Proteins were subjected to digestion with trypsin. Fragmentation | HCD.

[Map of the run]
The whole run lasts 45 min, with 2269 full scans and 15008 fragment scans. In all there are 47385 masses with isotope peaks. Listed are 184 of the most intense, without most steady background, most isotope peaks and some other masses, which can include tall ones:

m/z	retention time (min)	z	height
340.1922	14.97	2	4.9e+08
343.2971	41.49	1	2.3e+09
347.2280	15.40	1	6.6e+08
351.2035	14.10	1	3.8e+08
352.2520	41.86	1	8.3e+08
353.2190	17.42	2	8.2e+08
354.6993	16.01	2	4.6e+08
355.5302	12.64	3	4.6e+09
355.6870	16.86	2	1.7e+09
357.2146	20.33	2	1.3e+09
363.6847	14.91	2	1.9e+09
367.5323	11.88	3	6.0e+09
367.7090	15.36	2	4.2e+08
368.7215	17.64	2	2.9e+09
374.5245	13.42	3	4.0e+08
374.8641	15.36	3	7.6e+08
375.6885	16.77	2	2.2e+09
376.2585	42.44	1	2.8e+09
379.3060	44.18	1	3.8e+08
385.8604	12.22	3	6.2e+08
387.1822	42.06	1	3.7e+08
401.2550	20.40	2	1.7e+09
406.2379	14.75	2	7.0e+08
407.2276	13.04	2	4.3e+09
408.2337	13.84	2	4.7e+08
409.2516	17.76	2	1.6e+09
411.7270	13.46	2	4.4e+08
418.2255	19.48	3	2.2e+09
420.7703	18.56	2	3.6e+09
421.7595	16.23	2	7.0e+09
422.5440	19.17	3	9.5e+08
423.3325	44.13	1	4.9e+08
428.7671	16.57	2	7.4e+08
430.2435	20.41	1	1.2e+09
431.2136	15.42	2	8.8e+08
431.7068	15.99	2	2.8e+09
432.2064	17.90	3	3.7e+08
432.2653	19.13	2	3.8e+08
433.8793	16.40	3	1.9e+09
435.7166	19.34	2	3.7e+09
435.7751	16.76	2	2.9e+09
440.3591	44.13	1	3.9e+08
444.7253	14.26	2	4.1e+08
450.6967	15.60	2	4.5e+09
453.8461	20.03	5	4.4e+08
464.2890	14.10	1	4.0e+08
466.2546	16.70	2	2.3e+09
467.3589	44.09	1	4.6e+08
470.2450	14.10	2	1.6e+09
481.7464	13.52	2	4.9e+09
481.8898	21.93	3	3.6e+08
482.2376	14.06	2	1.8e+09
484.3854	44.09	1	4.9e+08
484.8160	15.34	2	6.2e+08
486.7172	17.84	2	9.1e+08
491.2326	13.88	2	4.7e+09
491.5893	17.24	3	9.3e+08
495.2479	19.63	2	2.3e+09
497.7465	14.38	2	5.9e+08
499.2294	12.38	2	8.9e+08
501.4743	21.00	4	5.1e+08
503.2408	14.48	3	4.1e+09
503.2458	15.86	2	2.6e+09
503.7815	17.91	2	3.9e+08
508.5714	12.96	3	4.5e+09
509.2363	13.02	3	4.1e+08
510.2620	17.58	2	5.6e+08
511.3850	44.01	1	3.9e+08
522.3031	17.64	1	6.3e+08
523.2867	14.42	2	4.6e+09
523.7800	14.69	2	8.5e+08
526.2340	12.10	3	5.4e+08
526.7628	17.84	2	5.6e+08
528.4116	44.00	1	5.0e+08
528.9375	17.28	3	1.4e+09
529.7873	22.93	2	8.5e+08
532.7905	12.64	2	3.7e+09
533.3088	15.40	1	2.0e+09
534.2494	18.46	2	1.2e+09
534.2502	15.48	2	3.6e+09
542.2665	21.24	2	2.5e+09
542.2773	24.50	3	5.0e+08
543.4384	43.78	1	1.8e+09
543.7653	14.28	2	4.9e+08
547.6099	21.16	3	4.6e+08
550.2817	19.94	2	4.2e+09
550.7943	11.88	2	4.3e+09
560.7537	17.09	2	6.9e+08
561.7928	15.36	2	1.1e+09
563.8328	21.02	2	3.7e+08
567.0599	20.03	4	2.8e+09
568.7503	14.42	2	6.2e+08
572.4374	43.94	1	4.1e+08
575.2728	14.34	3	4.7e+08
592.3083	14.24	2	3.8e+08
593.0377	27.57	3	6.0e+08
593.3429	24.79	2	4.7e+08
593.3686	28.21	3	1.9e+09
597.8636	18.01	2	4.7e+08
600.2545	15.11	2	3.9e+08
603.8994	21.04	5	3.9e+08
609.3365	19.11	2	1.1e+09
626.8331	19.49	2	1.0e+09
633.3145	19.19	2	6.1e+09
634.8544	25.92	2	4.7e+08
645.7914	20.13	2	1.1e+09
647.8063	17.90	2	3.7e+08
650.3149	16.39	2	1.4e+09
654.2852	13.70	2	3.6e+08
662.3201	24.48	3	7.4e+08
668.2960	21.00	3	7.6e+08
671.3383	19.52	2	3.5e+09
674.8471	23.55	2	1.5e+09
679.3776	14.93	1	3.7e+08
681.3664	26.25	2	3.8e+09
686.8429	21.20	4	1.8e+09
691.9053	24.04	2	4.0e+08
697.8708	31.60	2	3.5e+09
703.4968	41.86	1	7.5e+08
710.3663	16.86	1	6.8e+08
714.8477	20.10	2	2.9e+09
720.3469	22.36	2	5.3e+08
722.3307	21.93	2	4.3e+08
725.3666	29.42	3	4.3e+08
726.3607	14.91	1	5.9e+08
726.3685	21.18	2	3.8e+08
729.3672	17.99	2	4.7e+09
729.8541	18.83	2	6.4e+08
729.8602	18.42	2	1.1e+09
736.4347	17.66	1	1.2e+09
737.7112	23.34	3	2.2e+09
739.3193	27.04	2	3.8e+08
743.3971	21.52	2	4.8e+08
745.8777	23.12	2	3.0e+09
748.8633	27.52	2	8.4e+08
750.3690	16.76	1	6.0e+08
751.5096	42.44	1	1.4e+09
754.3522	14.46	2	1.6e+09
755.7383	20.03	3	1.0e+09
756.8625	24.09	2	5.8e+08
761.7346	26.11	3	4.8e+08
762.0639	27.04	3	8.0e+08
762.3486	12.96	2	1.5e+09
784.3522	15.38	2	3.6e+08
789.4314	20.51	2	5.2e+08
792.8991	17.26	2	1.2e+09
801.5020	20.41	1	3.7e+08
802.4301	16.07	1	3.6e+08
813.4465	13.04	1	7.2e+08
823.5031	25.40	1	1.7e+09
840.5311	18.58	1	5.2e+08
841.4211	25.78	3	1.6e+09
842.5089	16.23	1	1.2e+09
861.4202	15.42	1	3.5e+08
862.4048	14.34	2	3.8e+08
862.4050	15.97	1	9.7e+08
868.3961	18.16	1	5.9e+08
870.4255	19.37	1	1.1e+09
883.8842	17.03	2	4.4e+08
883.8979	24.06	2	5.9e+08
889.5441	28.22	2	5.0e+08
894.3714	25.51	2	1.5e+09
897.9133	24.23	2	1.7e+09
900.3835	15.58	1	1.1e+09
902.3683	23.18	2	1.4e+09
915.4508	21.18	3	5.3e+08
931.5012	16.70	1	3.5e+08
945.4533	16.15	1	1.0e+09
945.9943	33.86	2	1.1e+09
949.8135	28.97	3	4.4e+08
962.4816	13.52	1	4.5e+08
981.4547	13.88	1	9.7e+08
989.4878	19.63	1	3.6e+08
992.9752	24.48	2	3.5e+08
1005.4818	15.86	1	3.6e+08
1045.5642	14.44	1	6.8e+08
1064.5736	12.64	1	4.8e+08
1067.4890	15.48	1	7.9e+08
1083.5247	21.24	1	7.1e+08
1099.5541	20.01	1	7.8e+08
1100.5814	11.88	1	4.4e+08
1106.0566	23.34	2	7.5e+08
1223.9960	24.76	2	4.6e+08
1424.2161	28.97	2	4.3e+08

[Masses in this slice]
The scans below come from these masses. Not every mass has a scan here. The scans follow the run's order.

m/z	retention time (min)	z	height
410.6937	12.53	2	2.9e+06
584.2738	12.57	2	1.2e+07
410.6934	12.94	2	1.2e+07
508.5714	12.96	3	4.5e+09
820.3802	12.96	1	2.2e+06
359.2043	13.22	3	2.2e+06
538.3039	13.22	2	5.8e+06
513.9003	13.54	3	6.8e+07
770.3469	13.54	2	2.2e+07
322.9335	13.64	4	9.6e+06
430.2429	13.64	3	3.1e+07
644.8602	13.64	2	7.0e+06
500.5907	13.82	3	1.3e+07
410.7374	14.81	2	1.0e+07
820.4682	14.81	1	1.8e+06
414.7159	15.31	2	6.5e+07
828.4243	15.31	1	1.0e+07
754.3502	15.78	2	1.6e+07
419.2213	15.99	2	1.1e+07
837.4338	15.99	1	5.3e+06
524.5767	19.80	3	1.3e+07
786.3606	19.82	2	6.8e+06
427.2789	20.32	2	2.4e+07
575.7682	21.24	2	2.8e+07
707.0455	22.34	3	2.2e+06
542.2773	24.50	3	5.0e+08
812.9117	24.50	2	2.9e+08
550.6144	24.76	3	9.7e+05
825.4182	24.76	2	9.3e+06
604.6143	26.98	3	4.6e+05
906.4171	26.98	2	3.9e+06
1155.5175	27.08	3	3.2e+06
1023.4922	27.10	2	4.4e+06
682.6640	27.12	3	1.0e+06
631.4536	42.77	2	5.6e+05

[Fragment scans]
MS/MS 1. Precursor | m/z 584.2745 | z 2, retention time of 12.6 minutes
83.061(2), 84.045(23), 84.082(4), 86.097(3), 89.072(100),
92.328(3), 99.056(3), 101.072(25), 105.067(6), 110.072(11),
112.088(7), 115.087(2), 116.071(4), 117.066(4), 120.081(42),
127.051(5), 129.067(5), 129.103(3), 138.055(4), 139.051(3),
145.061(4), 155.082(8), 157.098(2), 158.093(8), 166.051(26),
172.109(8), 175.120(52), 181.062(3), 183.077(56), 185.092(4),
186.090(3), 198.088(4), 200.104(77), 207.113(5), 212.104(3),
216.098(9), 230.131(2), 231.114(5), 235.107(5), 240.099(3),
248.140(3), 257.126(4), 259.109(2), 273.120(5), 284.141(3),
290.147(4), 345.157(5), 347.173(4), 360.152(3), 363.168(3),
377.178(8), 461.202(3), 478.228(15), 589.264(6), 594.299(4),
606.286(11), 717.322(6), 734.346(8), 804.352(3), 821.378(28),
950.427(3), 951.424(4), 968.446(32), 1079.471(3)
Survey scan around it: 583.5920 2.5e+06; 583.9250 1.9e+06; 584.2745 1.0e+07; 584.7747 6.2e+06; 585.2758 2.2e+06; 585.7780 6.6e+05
Ion assignments: y1 +R 175.12, y2 +D 290.15, y3 +S 377.18, y4 +T 478.23, y5 +Q 606.29, y6 +Q 734.35, y7 +S 821.38, y8 +F 968.45, b2 +AQ 200.10, b3 +F 347.17, y1-NH3 158.09, y2-NH3 273.12, y3-NH3 360.15, y4-NH3 461.20, y5-NH3 589.26, y6-NH3 717.32, y7-NH3 804.35, y8-H2O 950.43, y8-NH3 951.42, y9-NH3 1079.47, b2-NH3 183.08, a2 172.11, int SQ-H2O 198.09, int FS-CO 207.11, int SQ 216.10, int FS 235.11, int QQ 257.13, int QFS-H2O 345.16, int QFS 363.17, Imm-Q-NH3 84.05, Imm-Q 101.07, Imm-R-NH3 112.09, Imm-F 120.08
Peptide call: AQFSQQTSDR (prob. 99%)

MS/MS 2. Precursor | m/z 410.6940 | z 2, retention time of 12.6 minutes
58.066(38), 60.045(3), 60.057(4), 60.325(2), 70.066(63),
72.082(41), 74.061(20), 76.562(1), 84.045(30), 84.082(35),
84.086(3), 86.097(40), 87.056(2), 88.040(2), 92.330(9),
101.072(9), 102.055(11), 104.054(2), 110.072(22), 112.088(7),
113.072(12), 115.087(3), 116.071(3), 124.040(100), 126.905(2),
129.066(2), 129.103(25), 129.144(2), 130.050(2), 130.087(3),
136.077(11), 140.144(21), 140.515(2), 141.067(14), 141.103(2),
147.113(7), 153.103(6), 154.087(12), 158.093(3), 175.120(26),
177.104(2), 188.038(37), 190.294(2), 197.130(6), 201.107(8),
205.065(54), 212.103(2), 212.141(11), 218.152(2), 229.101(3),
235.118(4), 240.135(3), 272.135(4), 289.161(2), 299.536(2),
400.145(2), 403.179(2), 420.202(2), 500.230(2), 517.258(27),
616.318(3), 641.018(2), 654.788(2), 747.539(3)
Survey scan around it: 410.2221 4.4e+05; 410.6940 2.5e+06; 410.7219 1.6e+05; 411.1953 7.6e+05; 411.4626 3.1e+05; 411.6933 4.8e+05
Ion assignments: y1 +R 175.12, y2 +N 289.16, y3 +M 420.20, y4 +P 517.26, y5 +V 616.32, b2 +GM[+15.9949] 205.07, y1-NH3 158.09, y2-NH3 272.14, y3-NH3 403.18, y4-NH3 500.23, b2-CH4SO 141.07, b3-CH4SO 240.14, Imm-P 70.07, Imm-V 72.08, Imm-N 87.06, Imm-M 104.05, Imm-R-NH3 112.09
Peptide call: GM[+15.9949]VPMNR (prob. 99%)

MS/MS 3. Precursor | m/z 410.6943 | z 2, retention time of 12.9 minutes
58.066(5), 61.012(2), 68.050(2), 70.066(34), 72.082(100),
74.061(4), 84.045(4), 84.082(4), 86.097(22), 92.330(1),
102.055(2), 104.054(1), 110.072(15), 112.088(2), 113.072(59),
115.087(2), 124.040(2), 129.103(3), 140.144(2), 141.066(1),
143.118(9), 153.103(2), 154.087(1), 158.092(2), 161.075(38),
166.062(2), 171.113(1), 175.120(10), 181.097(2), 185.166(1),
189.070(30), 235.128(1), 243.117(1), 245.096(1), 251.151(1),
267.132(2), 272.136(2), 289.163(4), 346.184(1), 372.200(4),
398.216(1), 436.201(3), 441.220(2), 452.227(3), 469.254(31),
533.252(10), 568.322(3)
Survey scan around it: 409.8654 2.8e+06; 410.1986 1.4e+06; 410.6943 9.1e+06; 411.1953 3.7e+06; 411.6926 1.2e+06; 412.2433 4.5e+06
Ion assignments: y1 +R 175.12, y2 +N 289.16, y3 +M[+15.9949] 436.20, y4 +P 533.25, y4++ 267.13, b2 +GM 189.07, y1-NH3 158.09, y2-NH3 272.14, y3-CH4SO 372.20, y4-CH4SO 469.25, y5-CH4SO 568.32, a2 161.08, int PM[+15.9949] 245.10, Imm-P 70.07, Imm-V 72.08, Imm-M 104.05, Imm-R-NH3 112.09
Peptide call: GMVPM[+15.9949]NR (prob. 99%)

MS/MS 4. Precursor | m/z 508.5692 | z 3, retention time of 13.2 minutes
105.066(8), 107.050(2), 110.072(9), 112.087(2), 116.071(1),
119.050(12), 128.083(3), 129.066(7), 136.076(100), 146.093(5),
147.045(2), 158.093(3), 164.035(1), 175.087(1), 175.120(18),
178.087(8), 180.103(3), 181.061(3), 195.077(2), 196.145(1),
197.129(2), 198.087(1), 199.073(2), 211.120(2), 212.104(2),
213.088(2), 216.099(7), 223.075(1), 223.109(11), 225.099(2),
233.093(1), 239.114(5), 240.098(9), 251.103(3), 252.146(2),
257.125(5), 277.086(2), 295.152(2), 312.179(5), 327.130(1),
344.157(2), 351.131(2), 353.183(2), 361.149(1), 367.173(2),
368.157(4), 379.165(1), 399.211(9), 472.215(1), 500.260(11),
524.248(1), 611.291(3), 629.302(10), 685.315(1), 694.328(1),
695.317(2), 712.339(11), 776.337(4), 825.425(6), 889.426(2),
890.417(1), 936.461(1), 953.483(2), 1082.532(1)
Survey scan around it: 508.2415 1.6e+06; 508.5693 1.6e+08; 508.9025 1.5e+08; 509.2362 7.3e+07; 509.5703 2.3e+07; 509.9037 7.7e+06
Ion assignments: y1 +R 175.12, y2 +H 312.18, y3 +S 399.21, y4 +T 500.26, y5 +E 629.30, y6 +M[+15.9949] 776.34, y7 +L 889.43, b2 +YS 251.10, b3 +Q 379.17, y1-NH3 158.09, y2-NH3 295.15, y5-H2O 611.29, y6-CH4SO 712.34, y7-CH4SO 825.43, y8-CH4SO 953.48, b2-H2O 233.09, b3-H2O 361.15, a2 223.11, int SQ-H2O 198.09, int SQ 216.10, int SH 225.10, int QQ 257.13, int M[+15.9949]E 277.09, int SQQ 344.16, int SQQQ 472.22, Imm-H 110.07, Imm-R-NH3 112.09, Imm-Y 136.08
Peptide call: YSQQQLM[+15.9949]ETSHR (prob. 99%)

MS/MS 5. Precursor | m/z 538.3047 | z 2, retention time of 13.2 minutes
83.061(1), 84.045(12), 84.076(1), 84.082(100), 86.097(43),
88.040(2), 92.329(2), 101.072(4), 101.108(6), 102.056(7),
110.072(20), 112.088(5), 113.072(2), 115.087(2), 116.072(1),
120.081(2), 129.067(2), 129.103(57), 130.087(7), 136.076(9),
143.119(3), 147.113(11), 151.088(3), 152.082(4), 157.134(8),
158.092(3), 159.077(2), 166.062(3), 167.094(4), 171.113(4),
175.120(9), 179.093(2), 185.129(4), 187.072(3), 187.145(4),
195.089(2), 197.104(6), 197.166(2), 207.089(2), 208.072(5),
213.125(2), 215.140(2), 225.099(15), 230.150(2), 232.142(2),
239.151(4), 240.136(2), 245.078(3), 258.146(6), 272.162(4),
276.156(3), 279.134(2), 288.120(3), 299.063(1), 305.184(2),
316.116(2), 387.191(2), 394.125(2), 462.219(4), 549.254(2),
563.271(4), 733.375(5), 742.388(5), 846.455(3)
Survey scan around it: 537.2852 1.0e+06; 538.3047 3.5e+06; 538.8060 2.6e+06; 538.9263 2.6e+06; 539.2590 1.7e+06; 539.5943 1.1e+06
Ion assignments: y1 +K 147.11, y2 +E 276.16, y4 +GE 462.22, y5 +T 563.27, y7 +GL 733.38, y8 +L 846.46, b2 +KT 230.15, y1-H2O 129.10, y1-NH3 130.09, y2-H2O 258.15, y3-H2O 387.19, b2-NH3 213.13, a1 101.11, int TLG 272.16, int TGE 288.12, int GEE 316.12, Imm-E-H2O 84.05, Imm-K-NH3 84.08, Imm-L/I 86.10, Imm-E 102.06
Peptide call: KTLGLTGEEK (prob. 99%)

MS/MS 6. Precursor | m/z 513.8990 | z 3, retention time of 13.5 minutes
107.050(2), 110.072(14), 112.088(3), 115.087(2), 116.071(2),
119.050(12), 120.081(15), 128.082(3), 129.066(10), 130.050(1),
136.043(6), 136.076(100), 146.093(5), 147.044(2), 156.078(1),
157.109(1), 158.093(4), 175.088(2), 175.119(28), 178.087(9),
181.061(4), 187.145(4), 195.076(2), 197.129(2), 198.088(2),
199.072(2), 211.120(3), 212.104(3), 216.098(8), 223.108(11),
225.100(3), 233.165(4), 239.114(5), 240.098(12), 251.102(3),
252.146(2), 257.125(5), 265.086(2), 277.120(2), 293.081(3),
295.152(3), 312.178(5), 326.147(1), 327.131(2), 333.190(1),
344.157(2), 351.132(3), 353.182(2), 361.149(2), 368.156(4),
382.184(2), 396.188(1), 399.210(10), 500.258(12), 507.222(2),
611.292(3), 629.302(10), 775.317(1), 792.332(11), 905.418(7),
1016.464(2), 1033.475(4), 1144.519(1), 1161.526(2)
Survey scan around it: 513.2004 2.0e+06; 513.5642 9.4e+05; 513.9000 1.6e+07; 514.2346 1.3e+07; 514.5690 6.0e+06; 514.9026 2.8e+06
Against scan 4, this peptide measures about 15.99 Da heavier. Recurring here: scan 4's b2, y1, y2, y3, y4 and y5. Shifted by that mass: that scan's y6 to 792.33, y7 to 905.42.
Ion assignments: y1 +R 175.12, y2 +H 312.18, y3 +S 399.21, y4 +T 500.26, y5 +E 629.30, y6 +M[+31.9898] 792.33, y7 +L 905.42, y8 +Q 1033.48, y9 +Q 1161.53, b2 +YS 251.10, b4 +QQ 507.22, y1-H2O 157.11, y1-NH3 158.09, y2-NH3 295.15, y3-NH3 382.18, y5-H2O 611.29, b3-H2O 361.15, a2 223.11, int SQ-H2O 198.09, int SQ 216.10, int SH 225.10, int QQ 257.13, int M[+31.9898]E-CO 265.09, int LM[+31.9898] 277.12, int M[+31.9898]E 293.08, int TSH 326.15, int SQQ 344.16, Imm-H 110.07, Imm-R-NH3 112.09, Imm-Y 136.08
Peptide call: YSQQQLM[+31.9898]ETSHR (prob. 90%)

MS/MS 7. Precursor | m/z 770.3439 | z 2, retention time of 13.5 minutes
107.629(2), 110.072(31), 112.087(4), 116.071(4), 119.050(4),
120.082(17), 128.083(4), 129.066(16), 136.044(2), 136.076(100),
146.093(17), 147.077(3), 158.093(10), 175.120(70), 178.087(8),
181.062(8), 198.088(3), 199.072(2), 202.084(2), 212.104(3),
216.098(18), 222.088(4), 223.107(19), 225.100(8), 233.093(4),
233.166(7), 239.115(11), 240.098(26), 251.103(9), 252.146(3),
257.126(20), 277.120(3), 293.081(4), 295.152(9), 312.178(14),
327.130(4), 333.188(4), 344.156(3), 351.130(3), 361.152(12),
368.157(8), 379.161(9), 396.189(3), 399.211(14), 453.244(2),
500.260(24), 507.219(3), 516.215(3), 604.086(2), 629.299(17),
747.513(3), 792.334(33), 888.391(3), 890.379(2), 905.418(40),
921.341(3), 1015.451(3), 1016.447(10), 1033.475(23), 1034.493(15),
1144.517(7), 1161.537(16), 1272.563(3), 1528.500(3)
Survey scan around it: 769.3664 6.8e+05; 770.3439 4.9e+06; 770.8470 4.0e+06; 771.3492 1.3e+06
The same neutral mass as scan 6, at another charge and at about the same time. Recurring here: that scan's y2, y3, y4, y5, y6, y7, y8 and y9.
Ion assignments: y1 +R 175.12, y2 +H 312.18, y3 +S 399.21, y4 +T 500.26, y5 +E 629.30, y6 +M[+31.9898] 792.33, y7 +L 905.42, y8 +Q 1033.48, y9 +Q 1161.54, b2 +YS 251.10, b3 +Q 379.16, b4 +Q 507.22, y1-NH3 158.09, y2-NH3 295.15, y7-NH3 888.39, y8-NH3 1016.45, y9-NH3 1144.52, y10-NH3 1272.56, b2-H2O 233.09, b3-H2O 361.15, a2 223.11, int SQ-H2O 198.09, int SQ 216.10, int SH 225.10, int QQ 257.13, int LM[+31.9898] 277.12, int M[+31.9898]E 293.08, int SQQ 344.16, Imm-H 110.07, Imm-R-NH3 112.09, Imm-Y 136.08
Peptide call: YSQQQLM[+31.9898]ETSHR (prob. 90%)

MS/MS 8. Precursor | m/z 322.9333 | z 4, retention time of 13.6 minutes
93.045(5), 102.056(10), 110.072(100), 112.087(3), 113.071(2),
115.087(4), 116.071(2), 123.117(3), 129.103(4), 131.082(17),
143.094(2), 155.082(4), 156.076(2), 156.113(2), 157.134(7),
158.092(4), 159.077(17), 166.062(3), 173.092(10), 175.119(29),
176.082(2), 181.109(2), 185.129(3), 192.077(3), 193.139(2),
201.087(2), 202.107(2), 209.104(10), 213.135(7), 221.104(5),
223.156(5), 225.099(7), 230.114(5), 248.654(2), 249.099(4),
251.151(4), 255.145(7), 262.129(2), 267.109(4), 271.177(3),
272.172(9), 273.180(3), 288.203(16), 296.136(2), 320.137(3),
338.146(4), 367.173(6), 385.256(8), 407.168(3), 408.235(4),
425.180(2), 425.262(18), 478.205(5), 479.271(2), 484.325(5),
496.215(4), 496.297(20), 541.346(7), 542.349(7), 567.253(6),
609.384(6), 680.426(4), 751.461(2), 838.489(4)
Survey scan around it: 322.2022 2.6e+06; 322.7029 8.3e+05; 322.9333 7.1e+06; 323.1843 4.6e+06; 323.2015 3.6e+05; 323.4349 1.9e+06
Ion assignments: y1 +R 175.12, y2 +I 288.20, y3 +H 425.26, y3++ 213.14, y4 +A 496.30, y4++ 248.65, y5 +L 609.38, y6 +A 680.43, y7 +A 751.46, y8 +S 838.49, b2 +IA 185.13, y1-NH3 158.09, y2-NH3 271.18, y3-NH3 408.24, y4-NH3 479.27, a2 157.13, int SA-CO 131.08, int SA 159.08, int AE-CO 173.09, int AH-CO 181.11, int AE 201.09, int AH 209.10, int HI-CO 223.16, int HS 225.10, int SAA 230.11, int EH-H2O 249.10, int HI 251.15, int EH 267.11, int HSA 296.14, int AEH-H2O 320.14, int AEH 338.15, int HSAA 367.17, int AEHS 425.18, Imm-E 102.06, Imm-H 110.07, Imm-R-NH3 112.09
Peptide call: IAEHSAALAHIR (prob. 99%)

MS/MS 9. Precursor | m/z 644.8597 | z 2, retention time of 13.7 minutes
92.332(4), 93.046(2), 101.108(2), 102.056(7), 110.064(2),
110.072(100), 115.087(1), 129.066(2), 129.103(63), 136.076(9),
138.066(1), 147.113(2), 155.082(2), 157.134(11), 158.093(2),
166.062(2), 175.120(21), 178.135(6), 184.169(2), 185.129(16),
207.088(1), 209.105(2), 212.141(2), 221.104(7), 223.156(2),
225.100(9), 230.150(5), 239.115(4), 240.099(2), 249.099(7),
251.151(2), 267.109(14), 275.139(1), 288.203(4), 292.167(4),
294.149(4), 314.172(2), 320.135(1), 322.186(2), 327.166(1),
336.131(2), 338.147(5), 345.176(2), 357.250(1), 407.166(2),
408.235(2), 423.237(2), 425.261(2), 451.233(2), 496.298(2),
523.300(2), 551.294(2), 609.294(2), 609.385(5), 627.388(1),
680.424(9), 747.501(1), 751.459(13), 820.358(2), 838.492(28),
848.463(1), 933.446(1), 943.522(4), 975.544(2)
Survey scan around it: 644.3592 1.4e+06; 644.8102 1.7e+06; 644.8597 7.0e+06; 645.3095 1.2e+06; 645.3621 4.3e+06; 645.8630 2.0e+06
The same neutral mass as scan 8, at another charge and at about the same time. The peaks in common include scan 8's y1, y2, y3, y4, y5, y6, y7 and y8.
Ion assignments: y1 +R 175.12, y2 +I 288.20, y3 +H 425.26, y4 +A 496.30, y5 +L 609.39, y6 +A 680.42, y7 +A 751.46, y8 +S 838.49, y9 +H 975.54, b2 +IA 185.13, b3 +E 314.17, b4 +H 451.23, b6 +SA 609.29, y1-NH3 158.09, y3-NH3 408.24, a2 157.13, a4 423.24, int HS-H2O 207.09, int AH 209.11, int HI-CO 223.16, int HS 225.10, int EH-CO 239.12, int EH-H2O 249.10, int HI 251.15, int EH 267.11, int AEH-H2O 320.14, int LAH 322.19, int AEH 338.15, Imm-E 102.06, Imm-H 110.07
Peptide call: IAEHSAALAHIR (prob. 99%)

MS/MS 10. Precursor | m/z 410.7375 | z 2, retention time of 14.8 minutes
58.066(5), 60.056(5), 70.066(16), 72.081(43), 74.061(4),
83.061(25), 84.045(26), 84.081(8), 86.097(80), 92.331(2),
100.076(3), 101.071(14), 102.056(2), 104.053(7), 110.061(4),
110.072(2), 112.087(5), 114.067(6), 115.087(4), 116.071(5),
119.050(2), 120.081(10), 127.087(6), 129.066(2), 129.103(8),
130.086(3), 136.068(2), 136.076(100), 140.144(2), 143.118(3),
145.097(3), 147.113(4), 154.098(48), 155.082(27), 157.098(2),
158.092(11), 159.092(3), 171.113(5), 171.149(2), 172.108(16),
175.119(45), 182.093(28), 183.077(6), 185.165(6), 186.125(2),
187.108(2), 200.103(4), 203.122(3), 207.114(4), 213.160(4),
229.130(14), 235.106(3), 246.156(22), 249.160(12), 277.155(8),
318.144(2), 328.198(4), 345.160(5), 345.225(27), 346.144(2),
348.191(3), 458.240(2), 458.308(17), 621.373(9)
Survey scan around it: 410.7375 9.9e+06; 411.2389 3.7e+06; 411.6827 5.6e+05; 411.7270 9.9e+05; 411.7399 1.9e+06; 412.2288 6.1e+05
Ion assignments: y1 +R 175.12, y2 +A 246.16, y3 +V 345.23, y4 +L 458.31, y5 +Y 621.37, b2 +QA 200.10, y1-NH3 158.09, y2-NH3 229.13, y3-NH3 328.20, b2-H2O 182.09, b2-NH3 183.08, b3-H2O 345.16, b3-NH3 346.14, b4-H2O 458.24, a1 101.07, a2 172.11, int VA-CO 143.12, int VA 171.11, int LV-CO 185.17, int AY-CO 207.11, int LV 213.16, int AY 235.11, int YL-CO 249.16, int YL 277.16, int AYL 348.19, Imm-V 72.08, Imm-Q-NH3 84.05, Imm-L/I 86.10, Imm-R-NH3 112.09, Imm-Y 136.08
Peptide call: QAYLVAR (prob. 99%)

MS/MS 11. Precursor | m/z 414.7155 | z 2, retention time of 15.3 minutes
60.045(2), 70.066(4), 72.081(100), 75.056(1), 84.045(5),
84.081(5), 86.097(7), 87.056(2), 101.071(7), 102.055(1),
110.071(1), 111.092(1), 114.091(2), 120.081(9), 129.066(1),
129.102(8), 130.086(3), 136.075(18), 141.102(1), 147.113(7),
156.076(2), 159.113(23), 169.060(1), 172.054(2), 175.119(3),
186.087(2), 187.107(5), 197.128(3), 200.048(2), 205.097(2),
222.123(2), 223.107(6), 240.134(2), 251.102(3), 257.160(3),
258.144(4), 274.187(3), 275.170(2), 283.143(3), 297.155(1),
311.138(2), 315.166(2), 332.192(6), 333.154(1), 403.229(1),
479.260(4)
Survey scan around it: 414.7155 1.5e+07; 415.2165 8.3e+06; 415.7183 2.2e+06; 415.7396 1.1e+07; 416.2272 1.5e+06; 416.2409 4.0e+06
Ion assignments: y1 +K 147.11, y2 +Q 275.17, y3 +G 332.19, y4 +F 479.26, y4++ 240.13, b2 +VS 187.11, y1-H2O 129.10, y1-NH3 130.09, y2-H2O 257.16, y2-NH3 258.14, y3-NH3 315.17, a2 159.11, int GQ 186.09, int FG 205.10, int SY-CO 223.11, int SY 251.10, int YF-CO 283.14, int YF 311.14, int FGQ 333.15, Imm-S 60.05, Imm-V 72.08, Imm-Q-NH3 84.05, Imm-K-NH3 84.08, Imm-Q 101.07, Imm-F 120.08, Imm-Y 136.08
Peptide call: VSYFGQK (prob. 99%)

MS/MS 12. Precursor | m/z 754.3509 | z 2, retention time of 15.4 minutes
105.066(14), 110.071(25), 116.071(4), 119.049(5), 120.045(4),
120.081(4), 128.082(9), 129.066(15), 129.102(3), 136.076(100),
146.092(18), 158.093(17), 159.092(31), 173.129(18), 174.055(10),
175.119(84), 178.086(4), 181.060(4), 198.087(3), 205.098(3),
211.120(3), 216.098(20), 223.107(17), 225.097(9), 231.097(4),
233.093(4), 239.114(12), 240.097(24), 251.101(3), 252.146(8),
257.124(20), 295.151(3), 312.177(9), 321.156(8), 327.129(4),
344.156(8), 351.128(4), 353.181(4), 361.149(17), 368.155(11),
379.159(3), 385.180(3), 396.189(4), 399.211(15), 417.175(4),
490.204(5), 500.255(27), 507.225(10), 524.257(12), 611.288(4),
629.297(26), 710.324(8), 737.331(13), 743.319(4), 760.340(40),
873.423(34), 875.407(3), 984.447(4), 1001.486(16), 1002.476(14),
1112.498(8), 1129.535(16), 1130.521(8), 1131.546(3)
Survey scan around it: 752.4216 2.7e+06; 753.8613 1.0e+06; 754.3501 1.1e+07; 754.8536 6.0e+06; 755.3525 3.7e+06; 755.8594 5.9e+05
Against scan 4, this peptide measures about 16.00 Da lighter. Shared peaks include scan 4's b2, b3, y1, y2, y3, y4 and y5. Moved by the same mass: that scan's y6 to 760.34, y7 to 873.42.
Ion assignments: y1 +R 175.12, y2 +H 312.18, y3 +S 399.21, y4 +T 500.26, y5 +E 629.30, y6 +M 760.34, y7 +L 873.42, y8 +Q 1001.49, y9 +Q 1129.54, b2 +YS 251.10, b3 +Q 379.16, b4 +Q 507.23, y1-NH3 158.09, y2-NH3 295.15, y5-H2O 611.29, y6-NH3 743.32, y8-NH3 984.45, y9-NH3 1112.50, b2-H2O 233.09, b3-H2O 361.15, a2 223.11, int SQ-H2O 198.09, int SQ 216.10, int SH 225.10, int ET 231.10, int QQ 257.12, int SQQ 344.16, int QQQ 385.18, Imm-H 110.07, Imm-Y 136.08
Peptide call: YSQQQLMETSHR (prob. 99%)

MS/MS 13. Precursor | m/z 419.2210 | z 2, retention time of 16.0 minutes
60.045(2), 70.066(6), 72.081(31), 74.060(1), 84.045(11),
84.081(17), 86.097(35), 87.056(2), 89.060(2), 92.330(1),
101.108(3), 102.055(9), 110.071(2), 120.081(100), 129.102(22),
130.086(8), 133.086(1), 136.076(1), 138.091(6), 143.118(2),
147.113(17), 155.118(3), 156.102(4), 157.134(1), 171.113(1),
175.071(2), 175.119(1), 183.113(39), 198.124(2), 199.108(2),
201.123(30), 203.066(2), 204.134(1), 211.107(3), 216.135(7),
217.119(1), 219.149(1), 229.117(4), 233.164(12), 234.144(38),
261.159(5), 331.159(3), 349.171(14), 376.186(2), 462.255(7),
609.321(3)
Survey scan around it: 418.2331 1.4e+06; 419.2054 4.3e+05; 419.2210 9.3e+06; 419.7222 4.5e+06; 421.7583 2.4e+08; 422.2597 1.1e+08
Ion assignments: y1 +K 147.11, y2 +S 234.14, y3 +D 349.17, y4 +L 462.26, y5 +F 609.32, b2 +EV 229.12, b3 +F 376.19, y1-H2O 129.10, y1-NH3 130.09, y2-H2O 216.14, y2-NH3 217.12, y3-H2O 331.16, b2-H2O 211.11, a1 102.06, a2 201.12, int DS-CO 175.07, int DS 203.07, int FL-CO 233.16, int FL 261.16, Imm-S 60.05, Imm-V 72.08, Imm-E-H2O 84.05, Imm-K-NH3 84.08, Imm-L/I 86.10, Imm-K 101.11, Imm-F 120.08
Peptide call: EVFLDSK (prob. 99%)

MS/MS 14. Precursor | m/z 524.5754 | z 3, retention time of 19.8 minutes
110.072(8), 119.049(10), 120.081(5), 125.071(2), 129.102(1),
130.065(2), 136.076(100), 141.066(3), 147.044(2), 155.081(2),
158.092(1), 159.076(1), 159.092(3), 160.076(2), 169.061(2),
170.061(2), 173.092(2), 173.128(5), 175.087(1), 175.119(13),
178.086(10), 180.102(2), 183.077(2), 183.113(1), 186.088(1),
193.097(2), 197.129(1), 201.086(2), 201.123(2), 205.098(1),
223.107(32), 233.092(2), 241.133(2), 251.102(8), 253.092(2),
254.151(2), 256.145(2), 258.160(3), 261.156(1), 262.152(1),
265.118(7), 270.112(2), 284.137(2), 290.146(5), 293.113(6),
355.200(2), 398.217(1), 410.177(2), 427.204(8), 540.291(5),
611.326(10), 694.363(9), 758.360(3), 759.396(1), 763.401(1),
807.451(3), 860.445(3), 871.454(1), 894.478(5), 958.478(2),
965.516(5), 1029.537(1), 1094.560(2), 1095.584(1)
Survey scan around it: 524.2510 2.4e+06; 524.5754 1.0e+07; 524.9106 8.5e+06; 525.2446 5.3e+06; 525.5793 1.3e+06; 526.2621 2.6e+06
Ion assignments: y1 +R 175.12, y2 +D 290.15, y3 +H 427.20, y4 +L 540.29, y5 +A 611.33, y6 +M[+15.9949] 758.36, y8 +SL 958.48, b2 +YS 251.10, y1-NH3 158.09, y3-NH3 410.18, y3-H2O++ 205.10, y6-CH4SO 694.36, y7-CH4SO 807.45, y8-CH4SO 894.48, y9-CH4SO 965.52, y10-CH4SO 1094.56, b2-H2O 233.09, a2 223.11, int AS-H2O 141.07, int AS 159.08, int EA-CO 173.09, int SL-CO 173.13, int EA-H2O 183.08, int SL-H2O 183.11, int EA 201.09, int SL 201.12, int HD 253.09, int YE-CO 265.12, int YE 293.11, Imm-H 110.07, Imm-Y 136.08
Peptide call: YSYEASLM[+15.9949]ALHDR (prob. 99%)

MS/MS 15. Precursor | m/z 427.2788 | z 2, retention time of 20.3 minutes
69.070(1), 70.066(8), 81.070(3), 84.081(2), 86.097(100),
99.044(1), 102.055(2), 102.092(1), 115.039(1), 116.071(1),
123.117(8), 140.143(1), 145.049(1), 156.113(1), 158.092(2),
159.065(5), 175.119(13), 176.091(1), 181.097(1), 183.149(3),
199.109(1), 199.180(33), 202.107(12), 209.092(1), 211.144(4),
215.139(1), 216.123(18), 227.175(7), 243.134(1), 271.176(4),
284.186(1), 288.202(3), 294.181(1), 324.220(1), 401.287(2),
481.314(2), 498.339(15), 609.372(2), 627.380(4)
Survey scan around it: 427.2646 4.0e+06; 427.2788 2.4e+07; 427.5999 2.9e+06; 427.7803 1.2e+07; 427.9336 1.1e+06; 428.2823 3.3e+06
Ion assignments: y1 +R 175.12, y2 +I 288.20, y3 +L 401.29, y4 +P 498.34, y5 +E 627.38, b2 +LI 227.18, y1-NH3 158.09, y2-NH3 271.18, y4-NH3 481.31, y5-H2O 609.37, a2 199.18, int PL-CO 183.15, int PL 211.14, int IE-CO 215.14, int IE 243.13, Imm-P 70.07, Imm-L/I 86.10, Imm-E 102.06
Peptide call: LIEPLIR (prob. 99%)

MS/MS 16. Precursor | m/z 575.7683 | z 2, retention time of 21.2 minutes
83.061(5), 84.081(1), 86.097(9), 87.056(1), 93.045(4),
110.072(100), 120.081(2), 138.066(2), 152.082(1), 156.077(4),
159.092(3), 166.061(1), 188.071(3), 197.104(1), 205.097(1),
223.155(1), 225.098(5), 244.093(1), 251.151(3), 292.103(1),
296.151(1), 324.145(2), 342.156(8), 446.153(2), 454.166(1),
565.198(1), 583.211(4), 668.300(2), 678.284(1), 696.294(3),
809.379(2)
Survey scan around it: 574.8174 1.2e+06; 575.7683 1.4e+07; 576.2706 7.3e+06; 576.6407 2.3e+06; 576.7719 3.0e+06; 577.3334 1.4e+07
Ion assignments: y1 +W 205.10, y2 +H 342.16, b2 +HS 225.10, b4 +DN 454.17, b5 +E 583.21, b6 +L 696.29, b7 +L 809.38, y2-H2O 324.15, b5-H2O 565.20, b6-H2O 678.28, a2 197.10, a6 668.30, int LH-CO 223.16, int NE 244.09, int LH 251.15, int SDNE 446.15, Imm-L/I 86.10, Imm-N 87.06, Imm-H 110.07, Imm-W 159.09
Peptide call: HSDNELLHW (prob. 99%)

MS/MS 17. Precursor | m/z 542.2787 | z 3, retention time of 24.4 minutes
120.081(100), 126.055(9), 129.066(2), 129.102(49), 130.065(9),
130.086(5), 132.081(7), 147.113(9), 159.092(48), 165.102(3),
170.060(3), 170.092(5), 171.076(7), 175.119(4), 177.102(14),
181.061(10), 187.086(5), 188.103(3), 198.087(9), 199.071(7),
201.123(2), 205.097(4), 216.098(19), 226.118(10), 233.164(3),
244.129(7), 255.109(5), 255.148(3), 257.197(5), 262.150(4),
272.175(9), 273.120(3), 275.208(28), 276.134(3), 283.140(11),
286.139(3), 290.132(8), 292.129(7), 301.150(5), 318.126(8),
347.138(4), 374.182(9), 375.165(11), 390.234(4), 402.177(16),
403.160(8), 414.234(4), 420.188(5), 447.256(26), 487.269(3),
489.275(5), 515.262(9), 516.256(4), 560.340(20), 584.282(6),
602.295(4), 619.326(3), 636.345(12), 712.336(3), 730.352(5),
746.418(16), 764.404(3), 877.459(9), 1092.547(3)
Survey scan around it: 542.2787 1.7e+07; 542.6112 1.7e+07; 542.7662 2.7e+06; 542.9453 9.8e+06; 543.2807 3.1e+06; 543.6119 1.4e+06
Ion assignments: y1 +K 147.11, y2 +K 275.21, y3 +D 390.23, y4 +G 447.26, y5 +I 560.34, y6 +W 746.42, y7 +M 877.46, y9 +SQ 1092.55, b2 +QS 216.10, b3 +G 273.12, b4 +F 420.19, y1-H2O 129.10, y1-NH3 130.09, y2-H2O 257.20, b2-H2O 198.09, b2-NH3 199.07, b3-H2O 255.11, b4-H2O 402.18, b4-NH3 403.16, b5-H2O 515.26, b6-H2O 602.30, b7-H2O 730.35, a2 188.10, int GF-CO 177.10, int LS 201.12, int GF 205.10, int DK 244.13, int IGD 286.14, int MW-CO 290.13, int SGF 292.13, int GDK 301.15, int MW 318.13, int SQM 347.14, int IGDK 414.23, Imm-F 120.08, Imm-W 159.09
Peptide call: QSGFLSQMWIGDKK (prob. 99%)

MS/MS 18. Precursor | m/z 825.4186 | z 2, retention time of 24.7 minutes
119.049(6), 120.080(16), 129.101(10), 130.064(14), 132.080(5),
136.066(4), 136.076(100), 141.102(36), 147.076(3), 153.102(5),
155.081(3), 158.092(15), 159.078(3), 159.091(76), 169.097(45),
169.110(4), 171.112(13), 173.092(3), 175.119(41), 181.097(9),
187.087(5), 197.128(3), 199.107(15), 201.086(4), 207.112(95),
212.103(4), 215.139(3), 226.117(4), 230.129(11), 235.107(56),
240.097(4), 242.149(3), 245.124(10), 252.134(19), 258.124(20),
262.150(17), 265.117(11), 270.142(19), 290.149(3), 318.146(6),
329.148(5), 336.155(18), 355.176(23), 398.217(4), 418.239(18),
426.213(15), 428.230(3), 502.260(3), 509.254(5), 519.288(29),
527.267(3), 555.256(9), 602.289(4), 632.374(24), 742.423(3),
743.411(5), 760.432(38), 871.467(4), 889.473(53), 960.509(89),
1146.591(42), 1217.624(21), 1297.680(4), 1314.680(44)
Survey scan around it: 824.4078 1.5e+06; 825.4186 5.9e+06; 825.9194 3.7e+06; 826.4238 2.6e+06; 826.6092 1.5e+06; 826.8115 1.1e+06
Ion assignments: y1 +R 175.12, y2 +S 262.15, y4 +GV 418.24, y5 +T 519.29, y6 +I 632.37, y7 +Q 760.43, y8 +E 889.47, y9 +A 960.51, y10 +W 1146.59, y11 +A 1217.62, y12 +P 1314.68, b2 +AY 235.11, b3 +T 336.16, y1-NH3 158.09, y2-NH3 245.12, y5-NH3 502.26, y7-H2O 742.42, y7-NH3 743.41, y8-H2O 871.47, b3-H2O 318.15, a2 207.11, int PA-CO 141.10, int TG 159.08, int PA 169.10, int TP-CO 171.11, int AE-CO 173.09, int TP-H2O 181.10, int IT-H2O 197.13, int TP 199.11, int AE 201.09, int IT 215.14, int AW-CO 230.13, int QI 242.15, int TPA-H2O 252.13, int AW 258.12, int YT 265.12, int TPA 270.14, int AEQ 329.15, int PAW 355.18, int PAWA 426.21, int PAWAE 555.26, Imm-Y 136.08, Imm-W 159.09
Peptide call: AYTPAWAEQITGVSR (prob. 99%)

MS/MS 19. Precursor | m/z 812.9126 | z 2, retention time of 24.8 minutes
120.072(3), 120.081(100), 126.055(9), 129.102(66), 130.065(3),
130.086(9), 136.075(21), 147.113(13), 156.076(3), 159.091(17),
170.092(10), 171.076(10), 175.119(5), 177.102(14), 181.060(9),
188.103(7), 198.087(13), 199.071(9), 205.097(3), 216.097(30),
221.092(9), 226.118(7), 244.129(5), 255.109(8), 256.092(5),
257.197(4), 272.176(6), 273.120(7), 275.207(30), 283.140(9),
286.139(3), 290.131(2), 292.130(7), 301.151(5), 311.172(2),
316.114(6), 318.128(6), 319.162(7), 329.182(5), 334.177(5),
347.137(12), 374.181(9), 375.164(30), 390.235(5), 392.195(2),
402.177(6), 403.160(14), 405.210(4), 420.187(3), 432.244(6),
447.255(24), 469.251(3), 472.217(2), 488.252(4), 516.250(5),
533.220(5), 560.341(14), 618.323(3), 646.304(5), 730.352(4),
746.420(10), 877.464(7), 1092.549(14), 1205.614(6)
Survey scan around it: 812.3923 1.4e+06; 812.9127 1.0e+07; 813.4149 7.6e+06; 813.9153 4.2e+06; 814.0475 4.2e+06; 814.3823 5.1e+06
The same neutral mass as scan 17, in a different charge state and at about the same time. The peaks in common include that scan's y1, y2, y3, y4, y5, y6, y7 and y9.
Ion assignments: y1 +K 147.11, y2 +K 275.21, y3 +D 390.24, y4 +G 447.26, y5 +I 560.34, y6 +W 746.42, y7 +M 877.46, y9 +SQ 1092.55, b2 +QS 216.10, b3 +G 273.12, b4 +F 420.19, y1-H2O 129.10, y1-NH3 130.09, y2-H2O 257.20, b2-H2O 198.09, b2-NH3 199.07, b3-H2O 255.11, b3-NH3 256.09, b4-H2O 402.18, b4-NH3 403.16, b5-NH3 516.25, b7-H2O 730.35, a2 188.10, a4 392.20, int GF-CO 177.10, int GF 205.10, int DK 244.13, int IGD 286.14, int MW-CO 290.13, int SGF 292.13, int GDK 301.15, int LSQ-H2O 311.17, int MW 318.13, int LSQ 329.18, int SQM 347.14, int SGFL 405.21, int WIGD 472.22, int SQMW 533.22, Imm-F 120.08, Imm-W 159.09
Peptide call: QSGFLSQMWIGDKK (prob. 99%)

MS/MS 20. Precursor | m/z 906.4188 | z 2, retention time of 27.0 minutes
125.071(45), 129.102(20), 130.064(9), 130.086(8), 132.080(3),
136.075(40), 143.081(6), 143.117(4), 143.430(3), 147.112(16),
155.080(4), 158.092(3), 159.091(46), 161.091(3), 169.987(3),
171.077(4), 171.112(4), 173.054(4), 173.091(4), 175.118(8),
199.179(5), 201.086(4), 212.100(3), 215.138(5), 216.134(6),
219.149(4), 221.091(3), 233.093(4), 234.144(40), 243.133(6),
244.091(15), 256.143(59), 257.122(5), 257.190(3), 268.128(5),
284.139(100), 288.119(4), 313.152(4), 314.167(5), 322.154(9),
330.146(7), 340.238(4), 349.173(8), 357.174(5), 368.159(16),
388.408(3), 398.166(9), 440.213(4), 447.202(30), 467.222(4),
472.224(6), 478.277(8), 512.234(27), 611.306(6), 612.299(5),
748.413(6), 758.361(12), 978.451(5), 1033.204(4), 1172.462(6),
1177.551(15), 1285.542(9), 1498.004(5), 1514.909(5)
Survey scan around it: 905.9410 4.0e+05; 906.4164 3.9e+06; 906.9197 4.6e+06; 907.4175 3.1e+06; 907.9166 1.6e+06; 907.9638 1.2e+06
Ion assignments: y1 +K 147.11, y2 +S 234.14, y3 +D 349.17, y4 +Y 512.23, y5 +V 611.31, y6 +F 758.36, y8 +GY 978.45, y10 +AQ 1177.55, b4 472.22, y1-H2O 129.10, y1-NH3 130.09, y2-H2O 216.13, b2-H2O 171.08, b3-H2O 268.13, a2 161.09, int AQG 257.12, int GYF 368.16, int PWY 447.20, Imm-Y 136.08, Imm-W 159.09
Peptide call: STPWYAQGYFVYDSK (prob. 99%)

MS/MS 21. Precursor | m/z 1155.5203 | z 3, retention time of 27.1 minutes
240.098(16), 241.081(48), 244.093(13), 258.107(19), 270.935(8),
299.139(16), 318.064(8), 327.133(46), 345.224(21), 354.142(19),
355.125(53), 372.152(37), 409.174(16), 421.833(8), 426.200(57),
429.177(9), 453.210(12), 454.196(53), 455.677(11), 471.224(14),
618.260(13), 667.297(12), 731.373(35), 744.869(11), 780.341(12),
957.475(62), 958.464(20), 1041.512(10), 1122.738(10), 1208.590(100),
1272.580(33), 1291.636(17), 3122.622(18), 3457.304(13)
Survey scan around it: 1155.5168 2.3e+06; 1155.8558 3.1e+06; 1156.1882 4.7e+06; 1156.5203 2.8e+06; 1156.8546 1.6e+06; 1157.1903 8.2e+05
Ion assignments: y3 +GIR 345.22, y7 731.37, y9 +PE 957.48, y12 +PAM[+15.9949] 1272.58, b2 +QE 258.11, b3 +N 372.15, b4 +V 471.22, y12-CH4SO 1208.59, b2-H2O 240.10, b2-NH3 241.08, b3-H2O 354.14, b3-NH3 355.13, b4-H2O 453.21, b4-NH3 454.20, int EN 244.09, int YY-CO 299.14, int YY 327.13, int VYY 426.20
Peptide call: QENVYYYITTLNENYHM[+15.9949]PAM[+15.9949]PEGAEEGIR (prob. 90%)

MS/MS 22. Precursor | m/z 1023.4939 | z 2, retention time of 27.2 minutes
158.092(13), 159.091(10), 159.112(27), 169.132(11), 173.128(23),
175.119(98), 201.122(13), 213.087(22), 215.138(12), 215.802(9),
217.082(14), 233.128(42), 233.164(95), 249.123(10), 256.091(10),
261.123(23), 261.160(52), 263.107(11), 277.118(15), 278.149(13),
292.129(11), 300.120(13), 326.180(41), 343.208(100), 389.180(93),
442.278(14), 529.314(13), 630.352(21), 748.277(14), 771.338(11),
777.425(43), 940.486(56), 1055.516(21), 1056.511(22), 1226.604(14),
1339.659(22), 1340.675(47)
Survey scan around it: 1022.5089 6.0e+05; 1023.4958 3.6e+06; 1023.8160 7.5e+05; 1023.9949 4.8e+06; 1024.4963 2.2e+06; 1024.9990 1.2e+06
Ion assignments: y1 +R 175.12, y3 +PA 343.21, y4 +V 442.28, y5 +S 529.31, y6 +T 630.35, y7 +F 777.43, y8 +Y 940.49, y9 +D 1055.52, y12 +NGL 1339.66, b2 +LF 261.16, y1-NH3 158.09, y3-NH3 326.18, a2 233.16, int SE 217.08, int FT 249.12, int FE 277.12, y9 iso1 1056.51
Peptide call: LFETSENGLDYFTSVPAR (prob. 99%)

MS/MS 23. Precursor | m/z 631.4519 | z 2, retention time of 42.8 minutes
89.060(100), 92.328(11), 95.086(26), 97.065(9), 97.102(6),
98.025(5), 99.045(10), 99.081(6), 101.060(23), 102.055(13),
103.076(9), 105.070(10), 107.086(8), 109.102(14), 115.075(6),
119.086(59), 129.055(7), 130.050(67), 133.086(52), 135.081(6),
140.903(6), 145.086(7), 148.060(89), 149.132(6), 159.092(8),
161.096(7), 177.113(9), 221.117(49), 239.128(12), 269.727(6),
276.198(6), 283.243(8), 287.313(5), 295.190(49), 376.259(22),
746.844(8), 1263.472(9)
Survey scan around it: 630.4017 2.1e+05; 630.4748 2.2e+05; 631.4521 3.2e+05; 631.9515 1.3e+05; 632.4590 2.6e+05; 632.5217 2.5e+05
Ion assignments: none made
Peptide call: unassigned

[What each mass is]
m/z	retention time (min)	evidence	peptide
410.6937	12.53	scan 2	GM[+15.9949]VPMNR
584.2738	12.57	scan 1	AQFSQQTSDR
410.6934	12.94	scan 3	GMVPM[+15.9949]NR
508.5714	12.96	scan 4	YSQQQLM[+15.9949]ETSHR
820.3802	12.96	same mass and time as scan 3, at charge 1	GMVPM[+15.9949]NR
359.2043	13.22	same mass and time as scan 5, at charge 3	KTLGLTGEEK
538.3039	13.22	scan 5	KTLGLTGEEK
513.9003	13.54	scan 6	YSQQQLM[+31.9898]ETSHR
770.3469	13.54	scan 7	YSQQQLM[+31.9898]ETSHR
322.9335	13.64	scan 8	IAEHSAALAHIR
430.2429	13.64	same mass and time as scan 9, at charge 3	IAEHSAALAHIR
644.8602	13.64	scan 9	IAEHSAALAHIR
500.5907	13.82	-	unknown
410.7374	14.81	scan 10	QAYLVAR
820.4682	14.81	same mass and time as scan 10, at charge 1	QAYLVAR
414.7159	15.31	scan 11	VSYFGQK
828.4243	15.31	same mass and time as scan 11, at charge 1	VSYFGQK
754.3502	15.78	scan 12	YSQQQLMETSHR
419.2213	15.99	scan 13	EVFLDSK
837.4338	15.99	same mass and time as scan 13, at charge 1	EVFLDSK
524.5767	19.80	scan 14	YSYEASLM[+15.9949]ALHDR
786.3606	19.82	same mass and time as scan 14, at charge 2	YSYEASLM[+15.9949]ALHDR
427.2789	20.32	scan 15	LIEPLIR
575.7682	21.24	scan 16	HSDNELLHW
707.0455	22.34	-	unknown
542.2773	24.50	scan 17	QSGFLSQMWIGDKK
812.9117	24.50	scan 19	QSGFLSQMWIGDKK
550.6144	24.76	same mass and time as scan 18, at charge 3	AYTPAWAEQITGVSR
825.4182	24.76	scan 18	AYTPAWAEQITGVSR
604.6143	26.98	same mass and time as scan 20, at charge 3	STPWYAQGYFVYDSK
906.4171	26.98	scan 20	STPWYAQGYFVYDSK
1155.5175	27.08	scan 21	QENVYYYITTLNENYHM[+15.9949]PAM[+15.9949]PEGAEEGIR
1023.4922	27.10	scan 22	LFETSENGLDYFTSVPAR
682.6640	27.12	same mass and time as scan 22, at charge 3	LFETSENGLDYFTSVPAR
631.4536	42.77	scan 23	unknown